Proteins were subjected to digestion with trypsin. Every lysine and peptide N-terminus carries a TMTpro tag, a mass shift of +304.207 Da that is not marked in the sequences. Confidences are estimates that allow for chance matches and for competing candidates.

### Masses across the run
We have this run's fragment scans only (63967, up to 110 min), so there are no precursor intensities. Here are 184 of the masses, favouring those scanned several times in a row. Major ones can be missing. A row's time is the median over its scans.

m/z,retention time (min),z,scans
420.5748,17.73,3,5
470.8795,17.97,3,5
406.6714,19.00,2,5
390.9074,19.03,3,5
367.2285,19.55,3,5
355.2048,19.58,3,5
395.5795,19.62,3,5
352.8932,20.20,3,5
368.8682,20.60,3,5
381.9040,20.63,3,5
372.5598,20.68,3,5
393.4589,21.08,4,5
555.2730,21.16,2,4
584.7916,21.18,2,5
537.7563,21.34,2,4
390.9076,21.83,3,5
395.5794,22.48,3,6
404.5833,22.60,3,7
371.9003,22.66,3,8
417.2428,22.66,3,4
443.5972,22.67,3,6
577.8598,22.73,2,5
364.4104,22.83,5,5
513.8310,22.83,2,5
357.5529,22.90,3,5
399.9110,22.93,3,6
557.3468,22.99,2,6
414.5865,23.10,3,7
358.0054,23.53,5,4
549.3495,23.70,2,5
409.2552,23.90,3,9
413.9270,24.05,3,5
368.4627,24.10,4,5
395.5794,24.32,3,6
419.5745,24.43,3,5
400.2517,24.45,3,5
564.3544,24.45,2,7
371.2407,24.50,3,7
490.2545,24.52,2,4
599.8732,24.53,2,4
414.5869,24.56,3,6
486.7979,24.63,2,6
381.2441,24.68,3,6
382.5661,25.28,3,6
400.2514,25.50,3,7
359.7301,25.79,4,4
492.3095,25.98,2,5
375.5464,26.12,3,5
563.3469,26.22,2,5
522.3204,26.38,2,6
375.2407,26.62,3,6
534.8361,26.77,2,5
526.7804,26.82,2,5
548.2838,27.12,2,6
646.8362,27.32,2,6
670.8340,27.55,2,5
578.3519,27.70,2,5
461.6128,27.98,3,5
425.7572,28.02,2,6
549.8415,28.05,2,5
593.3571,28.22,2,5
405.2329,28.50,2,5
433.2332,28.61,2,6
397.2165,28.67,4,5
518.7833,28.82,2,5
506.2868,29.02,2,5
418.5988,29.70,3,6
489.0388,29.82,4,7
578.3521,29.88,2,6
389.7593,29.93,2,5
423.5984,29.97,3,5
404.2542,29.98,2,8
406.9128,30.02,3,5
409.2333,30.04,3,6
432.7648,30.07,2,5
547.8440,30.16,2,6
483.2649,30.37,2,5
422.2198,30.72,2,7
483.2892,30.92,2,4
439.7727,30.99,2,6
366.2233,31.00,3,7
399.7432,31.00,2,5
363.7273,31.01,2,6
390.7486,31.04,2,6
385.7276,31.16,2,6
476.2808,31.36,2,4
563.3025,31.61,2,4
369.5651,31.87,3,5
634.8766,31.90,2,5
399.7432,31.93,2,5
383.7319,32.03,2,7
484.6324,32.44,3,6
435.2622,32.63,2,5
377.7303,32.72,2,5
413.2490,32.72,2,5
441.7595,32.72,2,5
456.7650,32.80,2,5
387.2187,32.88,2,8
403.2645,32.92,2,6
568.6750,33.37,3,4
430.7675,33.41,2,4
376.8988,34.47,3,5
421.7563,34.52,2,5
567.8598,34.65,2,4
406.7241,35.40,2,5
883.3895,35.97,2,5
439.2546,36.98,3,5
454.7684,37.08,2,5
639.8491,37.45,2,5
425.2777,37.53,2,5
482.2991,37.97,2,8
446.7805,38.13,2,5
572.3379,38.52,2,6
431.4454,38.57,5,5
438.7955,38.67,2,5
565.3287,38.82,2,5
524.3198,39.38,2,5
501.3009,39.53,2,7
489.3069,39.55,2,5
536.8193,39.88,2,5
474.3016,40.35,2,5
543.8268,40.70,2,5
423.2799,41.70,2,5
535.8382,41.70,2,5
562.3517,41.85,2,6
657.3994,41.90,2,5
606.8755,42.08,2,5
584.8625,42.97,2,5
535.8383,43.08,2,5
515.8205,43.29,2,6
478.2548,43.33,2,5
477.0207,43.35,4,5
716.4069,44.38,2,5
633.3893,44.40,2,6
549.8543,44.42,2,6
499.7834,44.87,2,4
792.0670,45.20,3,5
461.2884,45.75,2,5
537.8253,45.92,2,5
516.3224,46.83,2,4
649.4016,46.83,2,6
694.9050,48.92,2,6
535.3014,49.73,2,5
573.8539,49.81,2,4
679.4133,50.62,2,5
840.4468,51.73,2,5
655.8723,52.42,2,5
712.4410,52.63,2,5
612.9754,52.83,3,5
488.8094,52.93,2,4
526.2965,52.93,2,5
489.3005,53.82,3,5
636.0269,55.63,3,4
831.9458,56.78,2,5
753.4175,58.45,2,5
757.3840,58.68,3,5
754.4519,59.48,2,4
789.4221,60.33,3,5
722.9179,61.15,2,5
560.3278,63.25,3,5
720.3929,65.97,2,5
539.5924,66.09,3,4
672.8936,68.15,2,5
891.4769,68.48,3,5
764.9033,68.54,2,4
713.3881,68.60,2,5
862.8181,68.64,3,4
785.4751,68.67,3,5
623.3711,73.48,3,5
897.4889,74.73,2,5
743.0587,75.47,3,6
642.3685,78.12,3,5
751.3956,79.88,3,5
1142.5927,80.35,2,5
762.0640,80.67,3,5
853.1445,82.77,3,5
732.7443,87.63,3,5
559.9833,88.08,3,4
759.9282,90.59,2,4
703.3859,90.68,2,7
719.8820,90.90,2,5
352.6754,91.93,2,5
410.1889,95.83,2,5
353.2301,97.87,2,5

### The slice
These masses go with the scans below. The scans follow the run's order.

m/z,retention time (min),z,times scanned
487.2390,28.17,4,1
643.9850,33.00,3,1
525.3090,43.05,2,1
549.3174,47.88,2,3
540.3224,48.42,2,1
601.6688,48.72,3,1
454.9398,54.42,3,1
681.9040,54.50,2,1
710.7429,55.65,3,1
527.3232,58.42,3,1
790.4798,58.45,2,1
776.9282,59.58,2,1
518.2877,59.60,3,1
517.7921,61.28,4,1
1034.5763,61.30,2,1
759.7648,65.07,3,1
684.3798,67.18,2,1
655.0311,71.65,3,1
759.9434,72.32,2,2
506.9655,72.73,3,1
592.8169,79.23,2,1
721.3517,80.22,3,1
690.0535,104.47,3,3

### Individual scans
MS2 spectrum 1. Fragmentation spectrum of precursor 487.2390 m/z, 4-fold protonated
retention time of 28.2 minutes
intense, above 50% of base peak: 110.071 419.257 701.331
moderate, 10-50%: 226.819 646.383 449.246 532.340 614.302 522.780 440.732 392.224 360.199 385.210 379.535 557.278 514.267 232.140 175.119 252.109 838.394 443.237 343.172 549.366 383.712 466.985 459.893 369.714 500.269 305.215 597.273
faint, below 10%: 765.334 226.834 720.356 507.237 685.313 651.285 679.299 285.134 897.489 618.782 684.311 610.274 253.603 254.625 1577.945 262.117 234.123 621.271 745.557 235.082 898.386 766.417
Assignments: 175.119 y1; 232.140 y2; 360.199 y3; 507.237 y4; 621.271 y5; 765.334 y7; 419.257 b1; 532.340 b2; 646.383 b3; 392.224 b4++; 897.489 b5; 449.246 b5++; 522.780 b6++; 720.356 b10++; 343.172 y3-NH3; 443.237 y4-CH4SO; 557.278 y5-CH4SO; 614.302 y6-CH4SO; 701.331 y7-CH4SO; 838.394 y8-CH4SO; 766.417 b4-NH3; 383.712 b4-NH3++; 440.732 b5-NH3++; 514.267 b6-NH3++; 234.123 int(NF-CO); 252.109 int(NH); 262.117 int(NF); 285.134 int(FH); 110.071 immonium H; 305.215 cleaved tag
Proposed peptide: NLNHNFHSGNM(ox)QGR
Confidence: 0.99
Runners-up: none close

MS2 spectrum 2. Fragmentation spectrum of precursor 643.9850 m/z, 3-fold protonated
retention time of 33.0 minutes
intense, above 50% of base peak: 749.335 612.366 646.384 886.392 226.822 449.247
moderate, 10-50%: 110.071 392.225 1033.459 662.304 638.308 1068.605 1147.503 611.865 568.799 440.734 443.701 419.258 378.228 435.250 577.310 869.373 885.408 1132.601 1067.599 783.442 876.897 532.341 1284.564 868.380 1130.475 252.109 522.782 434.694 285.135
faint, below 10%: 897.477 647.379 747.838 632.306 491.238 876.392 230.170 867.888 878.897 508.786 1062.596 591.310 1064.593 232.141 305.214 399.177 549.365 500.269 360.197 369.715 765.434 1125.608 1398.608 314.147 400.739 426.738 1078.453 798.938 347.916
Relative to scan 1, the neutral mass is about 15.99 Da lighter. Recurring here: that scan's b2, b3, b4++, b5, b5++, b6++, y2 and y3. Moved by the same mass: that scan's y4 to 491.238, y7 to 749.335.
Assignments: 232.141 y2; 360.197 y3; 491.238 y4; 662.304 y6; 749.335 y7; 886.392 y8; 443.701 y8++; 1033.459 y9; 1147.503 y10; 1284.564 y11; 1398.608 y12; 419.258 b1; 532.341 b2; 646.384 b3; 783.442 b4; 392.225 b4++; 897.477 b5; 449.247 b5++; 522.782 b6++; 591.310 b7++; 868.380 y8-H2O; 869.373 y8-NH3; 434.694 y8-H2O++; 1130.475 y10-NH3; 747.838 y13-NH3++; 765.434 b4-H2O; 440.734 b5-NH3++; 638.308 p-NH3+++; 252.109 int(NH); 285.135 int(FH); 399.177 int(HNF); 110.071 immonium H; 305.214 cleaved tag
Proposed peptide: NLNHNFHSGNMQGR
Confidence: 0.99
Runners-up: none close

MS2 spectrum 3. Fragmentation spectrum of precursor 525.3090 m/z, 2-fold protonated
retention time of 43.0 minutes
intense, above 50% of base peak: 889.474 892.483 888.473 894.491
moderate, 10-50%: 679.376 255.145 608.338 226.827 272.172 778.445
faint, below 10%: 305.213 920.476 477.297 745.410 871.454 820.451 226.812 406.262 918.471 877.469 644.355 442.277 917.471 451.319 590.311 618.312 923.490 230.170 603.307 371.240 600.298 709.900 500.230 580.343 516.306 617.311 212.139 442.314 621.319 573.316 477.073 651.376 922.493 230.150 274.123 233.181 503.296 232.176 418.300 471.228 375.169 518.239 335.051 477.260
Assignments: 272.172 y2; 371.240 y3; 442.277 y4; 573.316 y5; 644.355 y6; 406.262 b1; 477.297 b2; 608.338 b3; 679.376 b4; 778.445 b5; 255.145 y2-NH3; 580.343 a3; 516.306 p-H2O++; 274.123 int(AMA); 305.213 cleaved tag
Proposed peptide: TAMAVPR
Confidence: 0.99
Runners-up: none close

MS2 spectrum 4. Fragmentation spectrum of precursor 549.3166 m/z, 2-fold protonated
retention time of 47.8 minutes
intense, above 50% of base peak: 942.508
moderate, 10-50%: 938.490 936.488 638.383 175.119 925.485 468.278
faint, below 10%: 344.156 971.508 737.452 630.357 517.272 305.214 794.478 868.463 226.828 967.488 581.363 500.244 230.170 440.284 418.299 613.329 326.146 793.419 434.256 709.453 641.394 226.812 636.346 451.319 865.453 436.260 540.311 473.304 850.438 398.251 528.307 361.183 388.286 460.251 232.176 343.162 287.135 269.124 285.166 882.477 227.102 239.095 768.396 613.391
Assignments: 175.119 y1; 361.183 y3; 460.251 y4; 517.272 y5; 630.357 y6; 468.278 b1; 581.363 b2; 638.383 b3; 737.452 b4; 794.478 b5; 287.135 y2-NH3; 344.156 y3-NH3; 500.244 y5-NH3; 613.329 y6-NH3; 440.284 a1; 709.453 a4; 540.311 p-H2O++; 343.162 int(GVGE); 305.214 cleaved tag
Proposed peptide: YIGVGER
Confidence: 0.99
Runners-up: none close

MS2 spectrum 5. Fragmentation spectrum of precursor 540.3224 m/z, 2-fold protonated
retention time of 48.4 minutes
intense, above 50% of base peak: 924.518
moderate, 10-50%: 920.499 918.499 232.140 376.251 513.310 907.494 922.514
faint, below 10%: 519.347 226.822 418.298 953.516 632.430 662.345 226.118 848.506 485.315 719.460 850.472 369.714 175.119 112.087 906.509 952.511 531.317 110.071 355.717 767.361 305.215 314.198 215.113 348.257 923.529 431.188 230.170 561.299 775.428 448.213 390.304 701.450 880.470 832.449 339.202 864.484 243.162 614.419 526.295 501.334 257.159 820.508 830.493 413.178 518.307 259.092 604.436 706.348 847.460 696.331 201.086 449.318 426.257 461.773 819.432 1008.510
Assignments: 175.119 y1; 232.140 y2; 448.213 y4; 561.299 y5; 662.345 y6; 418.298 b1; 519.347 b2; 632.430 b3; 719.460 b4; 848.506 b5; 215.113 y2-NH3; 431.188 y4-NH3; 501.334 b2-H2O; 614.419 b3-H2O; 701.450 b4-H2O; 830.493 b5-H2O; 390.304 a1; 604.436 a3; 820.508 a5; 531.317 p-H2O++; 112.087 immonium R-NH3; 305.215 cleaved tag
Proposed peptide: LTISEGR
Confidence: 0.70
Runners-up: ITLSEGR (confidence 0.30)
These differ only by I and L, which have the same mass.

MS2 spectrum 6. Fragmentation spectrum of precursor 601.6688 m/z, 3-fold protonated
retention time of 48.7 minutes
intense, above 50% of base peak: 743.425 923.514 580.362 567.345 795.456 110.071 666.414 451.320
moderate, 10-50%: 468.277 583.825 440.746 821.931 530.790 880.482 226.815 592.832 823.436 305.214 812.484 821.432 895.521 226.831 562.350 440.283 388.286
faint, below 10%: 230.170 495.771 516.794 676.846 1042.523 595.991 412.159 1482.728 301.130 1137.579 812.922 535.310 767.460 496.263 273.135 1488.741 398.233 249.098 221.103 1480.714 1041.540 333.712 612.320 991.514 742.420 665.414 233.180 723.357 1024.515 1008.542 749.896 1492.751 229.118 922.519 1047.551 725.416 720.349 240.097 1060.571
Assignments: 451.320 y1; 580.362 y2; 743.425 y3; 880.482 y4; 440.746 y4++; 1008.542 y5; 1137.579 y6; 468.277 b1; 567.345 b2; 666.414 b3; 795.456 b4; 923.514 b5; 1060.571 b6; 530.790 b6++; 612.320 b7++; 676.846 b8++; 562.350 y2-H2O; 725.416 y3-H2O; 991.514 y5-NH3; 495.771 y5-H2O++; 496.263 y5-NH3++; 440.283 a1; 767.460 a4; 895.521 a5; 595.991 p-NH3+++; 229.118 int(VE); 273.135 int(HY-CO); 301.130 int(HY); 110.071 immonium H; 305.214 cleaved tag
Proposed peptide: YVVEQHYEK
Confidence: 0.99
Runners-up: none close

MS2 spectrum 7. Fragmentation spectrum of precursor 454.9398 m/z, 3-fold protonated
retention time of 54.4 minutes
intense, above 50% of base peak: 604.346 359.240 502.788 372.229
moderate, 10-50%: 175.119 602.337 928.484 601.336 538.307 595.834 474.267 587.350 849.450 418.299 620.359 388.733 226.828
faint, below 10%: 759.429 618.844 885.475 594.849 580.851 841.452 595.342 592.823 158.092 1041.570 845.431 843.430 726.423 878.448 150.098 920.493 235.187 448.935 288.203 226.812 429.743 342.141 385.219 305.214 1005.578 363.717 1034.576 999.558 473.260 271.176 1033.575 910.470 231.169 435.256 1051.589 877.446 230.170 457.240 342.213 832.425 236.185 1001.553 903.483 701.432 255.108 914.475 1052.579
Assignments: 175.119 y1; 288.203 y2; 359.240 y3; 474.267 y4; 587.350 y5; 372.229 y6++; 429.743 y7++; 473.260 y8++; 418.299 b1; 620.359 b3; 388.733 b4++; 502.788 b6++; 538.307 b7++; 594.849 b8++; 158.092 y1-NH3; 271.176 y2-NH3; 342.213 y3-NH3; 457.240 y4-NH3; 726.423 y6-NH3; 363.717 y6-NH3++; 841.452 y7-NH3; 928.484 y8-NH3; 759.429 b4-NH3; 448.935 p-H2O+++; 385.219 int(DRL); 305.214 cleaved tag
Proposed peptide: LSDRLDAIR
Confidence: 0.99
Runners-up: none close

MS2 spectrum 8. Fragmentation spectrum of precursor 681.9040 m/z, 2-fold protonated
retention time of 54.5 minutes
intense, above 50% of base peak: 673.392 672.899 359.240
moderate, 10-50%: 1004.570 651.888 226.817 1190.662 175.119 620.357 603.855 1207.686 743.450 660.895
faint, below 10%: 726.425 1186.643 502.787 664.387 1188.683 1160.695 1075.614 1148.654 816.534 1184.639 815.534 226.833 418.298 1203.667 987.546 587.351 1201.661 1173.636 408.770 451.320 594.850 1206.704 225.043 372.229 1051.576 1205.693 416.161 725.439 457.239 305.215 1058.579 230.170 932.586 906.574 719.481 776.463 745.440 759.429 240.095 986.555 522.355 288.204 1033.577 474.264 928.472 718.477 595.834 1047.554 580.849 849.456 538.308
The same neutral mass as scan 7, at another charge and at about the same time. Shared peaks include that scan's b7++, b8++, y1, y2, y3, y4, y5 and y6++.
Assignments: 175.119 y1; 288.204 y2; 359.240 y3; 474.264 y4; 587.351 y5; 743.450 y6; 372.229 y6++; 418.298 b1; 620.357 b3; 776.463 b4; 1004.570 b6; 502.787 b6++; 1075.614 b7; 538.308 b7++; 1188.683 b8; 594.850 b8++; 457.239 y4-NH3; 725.439 y6-H2O; 726.425 y6-NH3; 928.472 y8-NH3; 759.429 b4-NH3; 986.555 b6-H2O; 987.546 b6-NH3; 1058.579 b7-NH3; 1160.695 a8; 672.899 p-H2O++; 673.392 p-NH3++; 305.215 cleaved tag
Proposed peptide: LSDRLDAIR
Confidence: 0.99
Runners-up: none close

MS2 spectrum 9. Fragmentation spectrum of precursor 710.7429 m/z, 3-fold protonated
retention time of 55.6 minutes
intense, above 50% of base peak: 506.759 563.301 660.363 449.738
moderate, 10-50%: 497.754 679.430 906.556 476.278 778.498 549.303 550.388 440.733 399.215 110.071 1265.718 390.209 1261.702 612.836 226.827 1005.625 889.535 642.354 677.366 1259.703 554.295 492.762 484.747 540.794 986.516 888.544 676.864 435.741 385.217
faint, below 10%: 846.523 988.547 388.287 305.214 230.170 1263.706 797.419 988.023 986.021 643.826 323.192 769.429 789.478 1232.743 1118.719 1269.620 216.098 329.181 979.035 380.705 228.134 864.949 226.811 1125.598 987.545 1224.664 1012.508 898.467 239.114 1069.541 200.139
Assignments: 550.388 y2; 679.430 y3; 778.498 y4; 906.556 y5; 1005.625 y6; 1118.719 y7; 1232.743 y8; 476.278 b2; 660.363 b4; 797.419 b5; 399.215 b5++; 898.467 b6; 449.738 b6++; 1012.508 b7; 506.759 b7++; 1125.598 b8; 563.301 b8++; 1224.664 b9; 612.836 b9++; 676.864 b10++; 888.544 y5-H2O; 889.535 y5-NH3; 642.354 b4-H2O; 390.209 b5-H2O++; 440.733 b6-H2O++; 497.754 b7-H2O++; 554.295 b8-H2O++; 769.429 a5; 200.139 int(NL-CO); 216.098 int(TN); 228.134 int(NL); 239.114 int(HT); 329.181 int(TNL); 789.478 int(QVEK); 110.071 immonium H; 305.214 cleaved tag; 677.366 b10++ iso1
Proposed peptide: GNPSHTNLVQVEKV
Confidence: 0.99
Runners-up: none close

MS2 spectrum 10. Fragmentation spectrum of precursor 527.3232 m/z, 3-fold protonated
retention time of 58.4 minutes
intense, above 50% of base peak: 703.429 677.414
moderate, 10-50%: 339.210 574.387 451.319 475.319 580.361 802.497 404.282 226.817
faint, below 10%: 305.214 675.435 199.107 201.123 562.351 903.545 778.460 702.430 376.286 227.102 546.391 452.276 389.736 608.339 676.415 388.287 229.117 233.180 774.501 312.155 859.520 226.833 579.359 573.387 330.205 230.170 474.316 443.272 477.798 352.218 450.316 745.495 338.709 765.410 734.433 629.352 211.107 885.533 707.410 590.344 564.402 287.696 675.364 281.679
Assignments: 451.319 y1; 580.361 y2; 677.414 y3; 339.210 y3++; 778.460 y4; 389.736 y4++; 404.282 b1; 475.319 b2; 574.387 b3; 703.429 b4; 802.497 b5; 903.545 b6; 562.351 y2-H2O; 281.679 y2-H2O++; 330.205 y3-H2O++; 859.520 y5-H2O; 885.533 b6-H2O; 376.286 a1; 546.391 a3; 675.435 a4; 774.501 a5; 199.107 int(TP); 201.123 int(VT); 211.107 int(VE-H2O); 227.102 int(PE); 229.117 int(VE); 305.214 cleaved tag
Proposed peptide: VAVEVTPEK
Confidence: 0.99
Runners-up: none close

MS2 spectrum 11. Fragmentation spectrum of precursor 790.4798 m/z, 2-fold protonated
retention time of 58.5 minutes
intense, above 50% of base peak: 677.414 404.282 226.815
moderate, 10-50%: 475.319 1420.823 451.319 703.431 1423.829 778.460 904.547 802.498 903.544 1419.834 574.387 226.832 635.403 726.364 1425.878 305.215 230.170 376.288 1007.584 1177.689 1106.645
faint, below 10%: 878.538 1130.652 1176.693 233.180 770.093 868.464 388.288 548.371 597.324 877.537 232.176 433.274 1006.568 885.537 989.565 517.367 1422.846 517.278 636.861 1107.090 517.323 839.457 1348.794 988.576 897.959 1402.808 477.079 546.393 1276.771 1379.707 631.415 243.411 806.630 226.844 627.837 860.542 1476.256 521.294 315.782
The same neutral mass as scan 10, in a different charge state and at about the same time. Recurring here: that scan's b2, b3, b4, b5, b6, y1, y3 and y4.
Assignments: 451.319 y1; 677.414 y3; 778.460 y4; 877.537 y5; 1006.568 y6; 404.282 b1; 475.319 b2; 574.387 b3; 703.431 b4; 802.498 b5; 903.544 b6; 885.537 b6-H2O; 376.288 a1; 546.393 a3; 305.215 cleaved tag; 904.547 b6 iso1
Proposed peptide: VAVEVTPEK
Confidence: 0.99
Runners-up: none close

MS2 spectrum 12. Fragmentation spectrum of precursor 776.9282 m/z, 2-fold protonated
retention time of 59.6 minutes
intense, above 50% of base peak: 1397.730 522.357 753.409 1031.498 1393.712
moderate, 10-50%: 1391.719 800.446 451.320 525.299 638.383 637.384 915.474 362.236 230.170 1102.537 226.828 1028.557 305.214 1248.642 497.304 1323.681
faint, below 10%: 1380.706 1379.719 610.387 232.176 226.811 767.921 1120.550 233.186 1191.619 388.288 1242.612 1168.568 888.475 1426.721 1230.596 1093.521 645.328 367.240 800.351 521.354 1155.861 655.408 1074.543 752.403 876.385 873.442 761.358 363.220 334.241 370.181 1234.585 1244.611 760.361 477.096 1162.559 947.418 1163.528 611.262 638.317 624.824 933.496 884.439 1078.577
Assignments: 451.320 y1; 522.357 y2; 637.384 y3; 800.446 y4; 915.474 y5; 1028.557 y6; 1191.619 y7; 362.236 b1; 525.299 b2; 638.383 b3; 753.409 b4; 1031.498 b6; 1102.537 b7; 334.241 a1; 497.304 a2; 610.387 a3; 1074.543 a7; 767.921 p-H2O++; 305.214 cleaved tag
Proposed peptide: GYLDYDAK
Confidence: 0.99
Runners-up: none close

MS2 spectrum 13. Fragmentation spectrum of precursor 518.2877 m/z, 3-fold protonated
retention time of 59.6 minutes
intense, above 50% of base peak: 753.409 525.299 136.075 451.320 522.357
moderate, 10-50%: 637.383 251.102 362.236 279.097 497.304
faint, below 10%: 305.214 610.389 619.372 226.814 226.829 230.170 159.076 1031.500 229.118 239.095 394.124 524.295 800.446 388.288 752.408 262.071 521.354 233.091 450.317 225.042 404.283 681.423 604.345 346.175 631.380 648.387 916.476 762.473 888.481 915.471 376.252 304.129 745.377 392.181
The same neutral mass as scan 12, at another charge and at about the same time. Recurring here: that scan's b2, b4, b6, y1, y2, y3, y4 and y5.
Assignments: 451.320 y1; 522.357 y2; 637.383 y3; 800.446 y4; 915.471 y5; 362.236 b1; 525.299 b2; 753.409 b4; 916.476 b5; 1031.500 b6; 619.372 y3-H2O; 497.304 a2; 610.389 a3; 888.481 a5; 229.118 int(LD); 251.102 int(DY-CO); 279.097 int(DY); 392.181 int(YLD); 394.124 int(DYD); 136.075 immonium Y; 305.214 cleaved tag
Proposed peptide: GYLDYDAK
Confidence: 0.99
Runners-up: none close

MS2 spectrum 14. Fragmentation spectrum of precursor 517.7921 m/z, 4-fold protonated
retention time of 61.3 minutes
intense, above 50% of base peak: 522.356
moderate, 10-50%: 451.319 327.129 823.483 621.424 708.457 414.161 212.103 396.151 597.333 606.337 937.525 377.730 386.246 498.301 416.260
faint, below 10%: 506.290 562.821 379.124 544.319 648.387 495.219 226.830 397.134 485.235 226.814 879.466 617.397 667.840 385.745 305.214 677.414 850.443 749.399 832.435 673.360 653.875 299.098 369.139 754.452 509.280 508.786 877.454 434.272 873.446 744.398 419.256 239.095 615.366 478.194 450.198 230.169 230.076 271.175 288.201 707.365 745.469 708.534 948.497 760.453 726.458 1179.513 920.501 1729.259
Assignments: 288.201 y2; 416.260 y4; 544.319 y5; 673.360 y6; 744.398 y7; 617.397 b4; 754.452 b5; 377.730 b5++; 434.272 b6++; 498.301 b7++; 562.821 b8++; 606.337 b9++; 271.175 y2-NH3; 597.333 b9-H2O++; 653.875 b10-H2O++; 726.458 a5; 305.214 cleaved tag
Proposed peptide: AAGLHLQESIAEQGALR
Confidence: 0.99
Runners-up: none close

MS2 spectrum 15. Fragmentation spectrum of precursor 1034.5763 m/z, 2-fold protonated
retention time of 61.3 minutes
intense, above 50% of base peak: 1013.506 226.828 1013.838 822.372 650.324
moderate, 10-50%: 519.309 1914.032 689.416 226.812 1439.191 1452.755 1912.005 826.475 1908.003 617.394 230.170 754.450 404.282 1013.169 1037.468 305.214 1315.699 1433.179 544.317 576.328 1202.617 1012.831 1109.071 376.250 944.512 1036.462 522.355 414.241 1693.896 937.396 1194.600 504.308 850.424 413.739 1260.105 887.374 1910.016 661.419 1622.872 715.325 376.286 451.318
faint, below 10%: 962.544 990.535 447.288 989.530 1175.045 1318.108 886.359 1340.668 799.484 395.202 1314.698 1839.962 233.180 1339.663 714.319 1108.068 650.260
Same neutral mass as scan 14, in a different charge state and at about the same time. Recurring here: scan 14's b4, b5 and y5.
Assignments: 544.317 y5; 944.512 y9; 1314.698 y12; 376.250 b1; 447.288 b2; 504.308 b3; 617.394 b4; 754.450 b5; 305.214 cleaved tag
Proposed peptide: AAGLHLQESIAEQGALR
Confidence: 0.90
Runners-up: none close
Probable second peptide in the scan: VDGLHYFSDNKDVDGDQTYM(ox)R, charge 3, m/z 1033.84; its peaks: 519.309 b2; 576.328 b3; 689.416 b4; 714.319 y5; 826.475 b5; 989.530 b6

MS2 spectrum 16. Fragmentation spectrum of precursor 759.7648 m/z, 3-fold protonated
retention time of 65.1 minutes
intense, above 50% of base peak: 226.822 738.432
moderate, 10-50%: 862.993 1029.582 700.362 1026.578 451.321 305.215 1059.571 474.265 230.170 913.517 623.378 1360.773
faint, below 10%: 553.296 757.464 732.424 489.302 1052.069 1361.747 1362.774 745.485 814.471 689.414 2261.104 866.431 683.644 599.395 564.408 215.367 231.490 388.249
Assignments: 474.265 y4; 700.362 y6; 623.378 y8++; 1360.773 y9; 814.471 y12++; 862.993 y13++; 913.517 y14++; 553.296 b2; 738.432 p-CH4SO+++; 305.215 cleaved tag
Proposed peptide: M(ox)TPPGLDKLPEAVER
Confidence: 0.99
Runners-up: none close

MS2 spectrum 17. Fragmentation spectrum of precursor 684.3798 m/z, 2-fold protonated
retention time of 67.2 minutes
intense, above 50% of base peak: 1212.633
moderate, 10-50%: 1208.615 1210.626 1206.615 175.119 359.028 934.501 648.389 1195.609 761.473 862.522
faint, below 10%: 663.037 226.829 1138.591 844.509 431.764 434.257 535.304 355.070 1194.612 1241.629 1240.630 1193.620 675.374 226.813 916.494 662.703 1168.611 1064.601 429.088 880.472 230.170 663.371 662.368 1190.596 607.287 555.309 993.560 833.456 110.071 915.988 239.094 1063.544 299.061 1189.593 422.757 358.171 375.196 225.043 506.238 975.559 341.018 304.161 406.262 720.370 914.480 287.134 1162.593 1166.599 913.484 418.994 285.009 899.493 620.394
Assignments: 175.119 y1; 304.161 y2; 375.196 y3; 506.238 y4; 607.287 y5; 720.370 y6; 833.456 y7; 934.501 y8; 434.257 b1; 535.304 b2; 648.389 b3; 761.473 b4; 862.522 b5; 993.560 b6; 1064.601 b7; 287.134 y2-NH3; 358.171 y3-NH3; 916.494 y8-H2O; 844.509 b5-H2O; 406.262 a1; 620.394 a3; 675.374 p-H2O++
Proposed peptide: ETLLTMAER
Confidence: 0.99
Runners-up: none close

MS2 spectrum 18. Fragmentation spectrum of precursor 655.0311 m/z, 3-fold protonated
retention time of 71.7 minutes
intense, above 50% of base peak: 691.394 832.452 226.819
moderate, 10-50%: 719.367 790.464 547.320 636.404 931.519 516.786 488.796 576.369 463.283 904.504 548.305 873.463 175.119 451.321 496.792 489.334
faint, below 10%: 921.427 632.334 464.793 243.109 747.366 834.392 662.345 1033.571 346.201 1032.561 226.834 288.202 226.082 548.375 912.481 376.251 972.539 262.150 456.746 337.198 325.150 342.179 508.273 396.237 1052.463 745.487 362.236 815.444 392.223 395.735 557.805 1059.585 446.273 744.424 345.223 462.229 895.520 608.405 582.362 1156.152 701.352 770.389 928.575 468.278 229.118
Assignments: 175.119 y1; 345.223 y3; 446.273 y4; 547.320 y5; 662.345 y6; 719.367 y7; 832.452 y8; 931.519 y9; 1059.585 y10; 362.236 b1; 463.283 b2; 576.369 b3; 691.394 b4; 790.464 b5; 904.504 b6; 1032.561 b7; 701.352 y7-H2O; 548.375 a3; 229.118 int(LD); 243.109 int(NQ); 342.179 int(VNQ); 1033.571 b7 iso1
Proposed peptide: GTLDVNQVIGDTTAVR
Confidence: 0.99
Runners-up: none close

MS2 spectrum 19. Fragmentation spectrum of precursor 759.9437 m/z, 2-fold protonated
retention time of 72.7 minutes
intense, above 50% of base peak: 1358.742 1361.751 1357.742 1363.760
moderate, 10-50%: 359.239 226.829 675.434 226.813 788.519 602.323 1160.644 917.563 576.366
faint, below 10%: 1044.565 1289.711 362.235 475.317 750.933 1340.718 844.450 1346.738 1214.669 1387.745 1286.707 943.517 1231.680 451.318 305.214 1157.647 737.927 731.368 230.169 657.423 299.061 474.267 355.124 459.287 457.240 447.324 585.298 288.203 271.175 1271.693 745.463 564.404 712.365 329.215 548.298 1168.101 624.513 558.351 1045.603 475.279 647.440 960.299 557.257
Assignments: 288.203 y2; 359.239 y3; 474.267 y4; 602.323 y5; 731.368 y6; 844.450 y7; 943.517 y8; 1044.565 y9; 1157.647 y10; 362.235 b1; 475.317 b2; 576.366 b3; 675.434 b4; 788.519 b5; 917.563 b6; 1160.644 b8; 1231.680 b9; 271.175 y2-NH3; 457.240 y4-NH3; 585.298 y5-NH3; 558.351 b3-H2O; 657.423 b4-H2O; 447.324 a2; 647.440 a4; 750.933 p-H2O++; 305.214 cleaved tag
Proposed peptide: GLTVIEQDALR
Confidence: 0.99
Runners-up: none close

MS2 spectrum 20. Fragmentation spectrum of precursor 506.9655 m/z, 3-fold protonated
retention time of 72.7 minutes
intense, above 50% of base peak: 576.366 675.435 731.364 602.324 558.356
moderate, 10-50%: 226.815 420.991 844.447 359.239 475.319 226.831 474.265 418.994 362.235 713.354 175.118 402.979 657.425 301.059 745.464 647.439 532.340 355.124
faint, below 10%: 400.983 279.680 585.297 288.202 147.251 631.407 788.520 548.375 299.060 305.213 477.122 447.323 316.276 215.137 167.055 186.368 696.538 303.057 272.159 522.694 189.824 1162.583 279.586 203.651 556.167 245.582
The same neutral mass as scan 19, at another charge and at about the same time. Recurring here: that scan's b4, b5, y2, y3, y4, y5, y6 and y7.
Assignments: 175.118 y1; 288.202 y2; 359.239 y3; 474.265 y4; 602.324 y5; 731.364 y6; 844.447 y7; 362.235 b1; 475.319 b2; 576.366 b3; 675.435 b4; 788.520 b5; 585.297 y5-NH3; 713.354 y6-H2O; 558.356 b3-H2O; 657.425 b4-H2O; 447.323 a2; 548.375 a3; 647.439 a4; 215.137 int(LT); 305.213 cleaved tag
Proposed peptide: GLTVIEQDALR
Confidence: 0.99
Runners-up: none close

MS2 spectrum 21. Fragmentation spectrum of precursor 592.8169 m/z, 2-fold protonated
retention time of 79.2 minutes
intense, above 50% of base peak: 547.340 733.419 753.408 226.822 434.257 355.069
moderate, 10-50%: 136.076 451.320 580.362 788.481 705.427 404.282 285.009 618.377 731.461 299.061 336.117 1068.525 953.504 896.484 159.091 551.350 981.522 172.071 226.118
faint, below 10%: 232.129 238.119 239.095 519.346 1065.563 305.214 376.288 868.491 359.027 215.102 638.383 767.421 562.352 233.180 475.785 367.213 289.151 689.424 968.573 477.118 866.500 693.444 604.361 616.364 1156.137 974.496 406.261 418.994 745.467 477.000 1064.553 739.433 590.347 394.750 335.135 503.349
Assignments: 232.129 y2; 289.151 y3; 434.257 b1; 547.340 b2; 733.419 b3; 896.484 b4; 953.504 b5; 215.102 y2-NH3; 406.261 a1; 519.346 a2; 705.427 a3; 868.491 a4; 335.135 int(YGN); 136.076 immonium Y; 159.091 immonium W; 305.214 cleaved tag
Proposed peptide: ELWYGNV
Confidence: 0.40
Runners-up: none close

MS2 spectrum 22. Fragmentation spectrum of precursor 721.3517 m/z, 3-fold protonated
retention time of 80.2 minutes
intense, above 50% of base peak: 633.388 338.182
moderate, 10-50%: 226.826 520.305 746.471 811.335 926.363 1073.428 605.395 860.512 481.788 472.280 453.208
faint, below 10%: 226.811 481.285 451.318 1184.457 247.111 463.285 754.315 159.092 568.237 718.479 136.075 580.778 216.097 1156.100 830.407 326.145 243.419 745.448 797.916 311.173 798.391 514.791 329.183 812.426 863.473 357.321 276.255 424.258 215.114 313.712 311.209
Assignments: 338.182 y2; 453.208 y3; 568.237 y4; 754.315 y5; 811.335 y6; 926.363 y7; 1073.428 y8; 463.285 b2; 520.305 b3; 633.388 b4; 746.471 b5; 860.512 b6; 1184.457 y9-NH3; 605.395 a4; 718.479 a5; 216.097 int(NT); 311.173 int(LNT-H2O); 329.183 int(LNT); 136.075 immonium Y; 159.092 immonium W
Proposed peptide: GTGLLNTQFDGWDDYR
Confidence: 0.99
Runners-up: none close

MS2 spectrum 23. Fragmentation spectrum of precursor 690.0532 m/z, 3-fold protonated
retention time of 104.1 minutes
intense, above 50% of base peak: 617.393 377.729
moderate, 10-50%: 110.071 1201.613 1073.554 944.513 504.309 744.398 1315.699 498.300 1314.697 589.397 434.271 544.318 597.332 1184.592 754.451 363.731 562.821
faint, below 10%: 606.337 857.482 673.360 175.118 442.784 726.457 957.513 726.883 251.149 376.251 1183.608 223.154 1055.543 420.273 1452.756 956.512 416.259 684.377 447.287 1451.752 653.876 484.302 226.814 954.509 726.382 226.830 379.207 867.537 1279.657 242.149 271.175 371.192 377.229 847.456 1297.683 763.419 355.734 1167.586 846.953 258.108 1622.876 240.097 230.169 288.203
The same neutral mass as scan 15, at another charge, but 43 min later. The peaks in common include scan 15's b1, b2, b3, b4, b5, y5, y9 and y12.
Assignments: 175.118 y1; 288.203 y2; 416.259 y4; 544.318 y5; 673.360 y6; 744.398 y7; 857.482 y8; 944.513 y9; 1073.554 y10; 1201.613 y11; 1314.697 y12; 1451.752 y13; 726.382 y13++; 846.953 y16++; 376.251 b1; 447.287 b2; 504.309 b3; 617.393 b4; 754.451 b5; 377.729 b5++; 867.537 b6; 434.271 b6++; 498.300 b7++; 562.821 b8++; 606.337 b9++; 271.175 y2-NH3; 1055.543 y10-H2O; 1183.608 y11-H2O; 1184.592 y11-NH3; 597.332 b9-H2O++; 653.876 b10-H2O++; 589.397 a4; 726.457 a5; 684.377 p-NH3+++; 223.154 int(LH-CO); 240.097 int(QE-H2O); 242.149 int(LQ); 251.149 int(LH); 258.108 int(QE); 371.192 int(LQE); 379.207 int(HLQ); 110.071 immonium H; 847.456 y16++ iso1; 1315.699 y12 iso1; 1452.756 y13 iso1
Proposed peptide: AAGLHLQESIAEQGALR
Confidence: 0.99
Runners-up: none close

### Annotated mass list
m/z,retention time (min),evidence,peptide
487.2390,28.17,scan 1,NLNHNFHSGNM(ox)QGR
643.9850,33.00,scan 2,NLNHNFHSGNMQGR
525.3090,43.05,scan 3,TAMAVPR
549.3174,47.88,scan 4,YIGVGER
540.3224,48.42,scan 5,LTISEGR (I or L uncertain)
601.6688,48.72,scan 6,YVVEQHYEK
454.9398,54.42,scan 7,LSDRLDAIR
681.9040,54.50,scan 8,LSDRLDAIR
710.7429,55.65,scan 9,GNPSHTNLVQVEKV
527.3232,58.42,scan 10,VAVEVTPEK
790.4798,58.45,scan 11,VAVEVTPEK
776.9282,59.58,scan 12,GYLDYDAK
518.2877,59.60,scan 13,GYLDYDAK
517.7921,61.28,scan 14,AAGLHLQESIAEQGALR
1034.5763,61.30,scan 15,AAGLHLQESIAEQGALR
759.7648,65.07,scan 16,M(ox)TPPGLDKLPEAVER
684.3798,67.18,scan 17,ETLLTMAER
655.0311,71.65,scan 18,GTLDVNQVIGDTTAVR
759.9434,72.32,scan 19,GLTVIEQDALR
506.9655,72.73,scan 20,GLTVIEQDALR
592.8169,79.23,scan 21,ELWYGNV (only a guess)
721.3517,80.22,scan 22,GTGLLNTQFDGWDDYR
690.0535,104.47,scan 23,AAGLHLQESIAEQGALR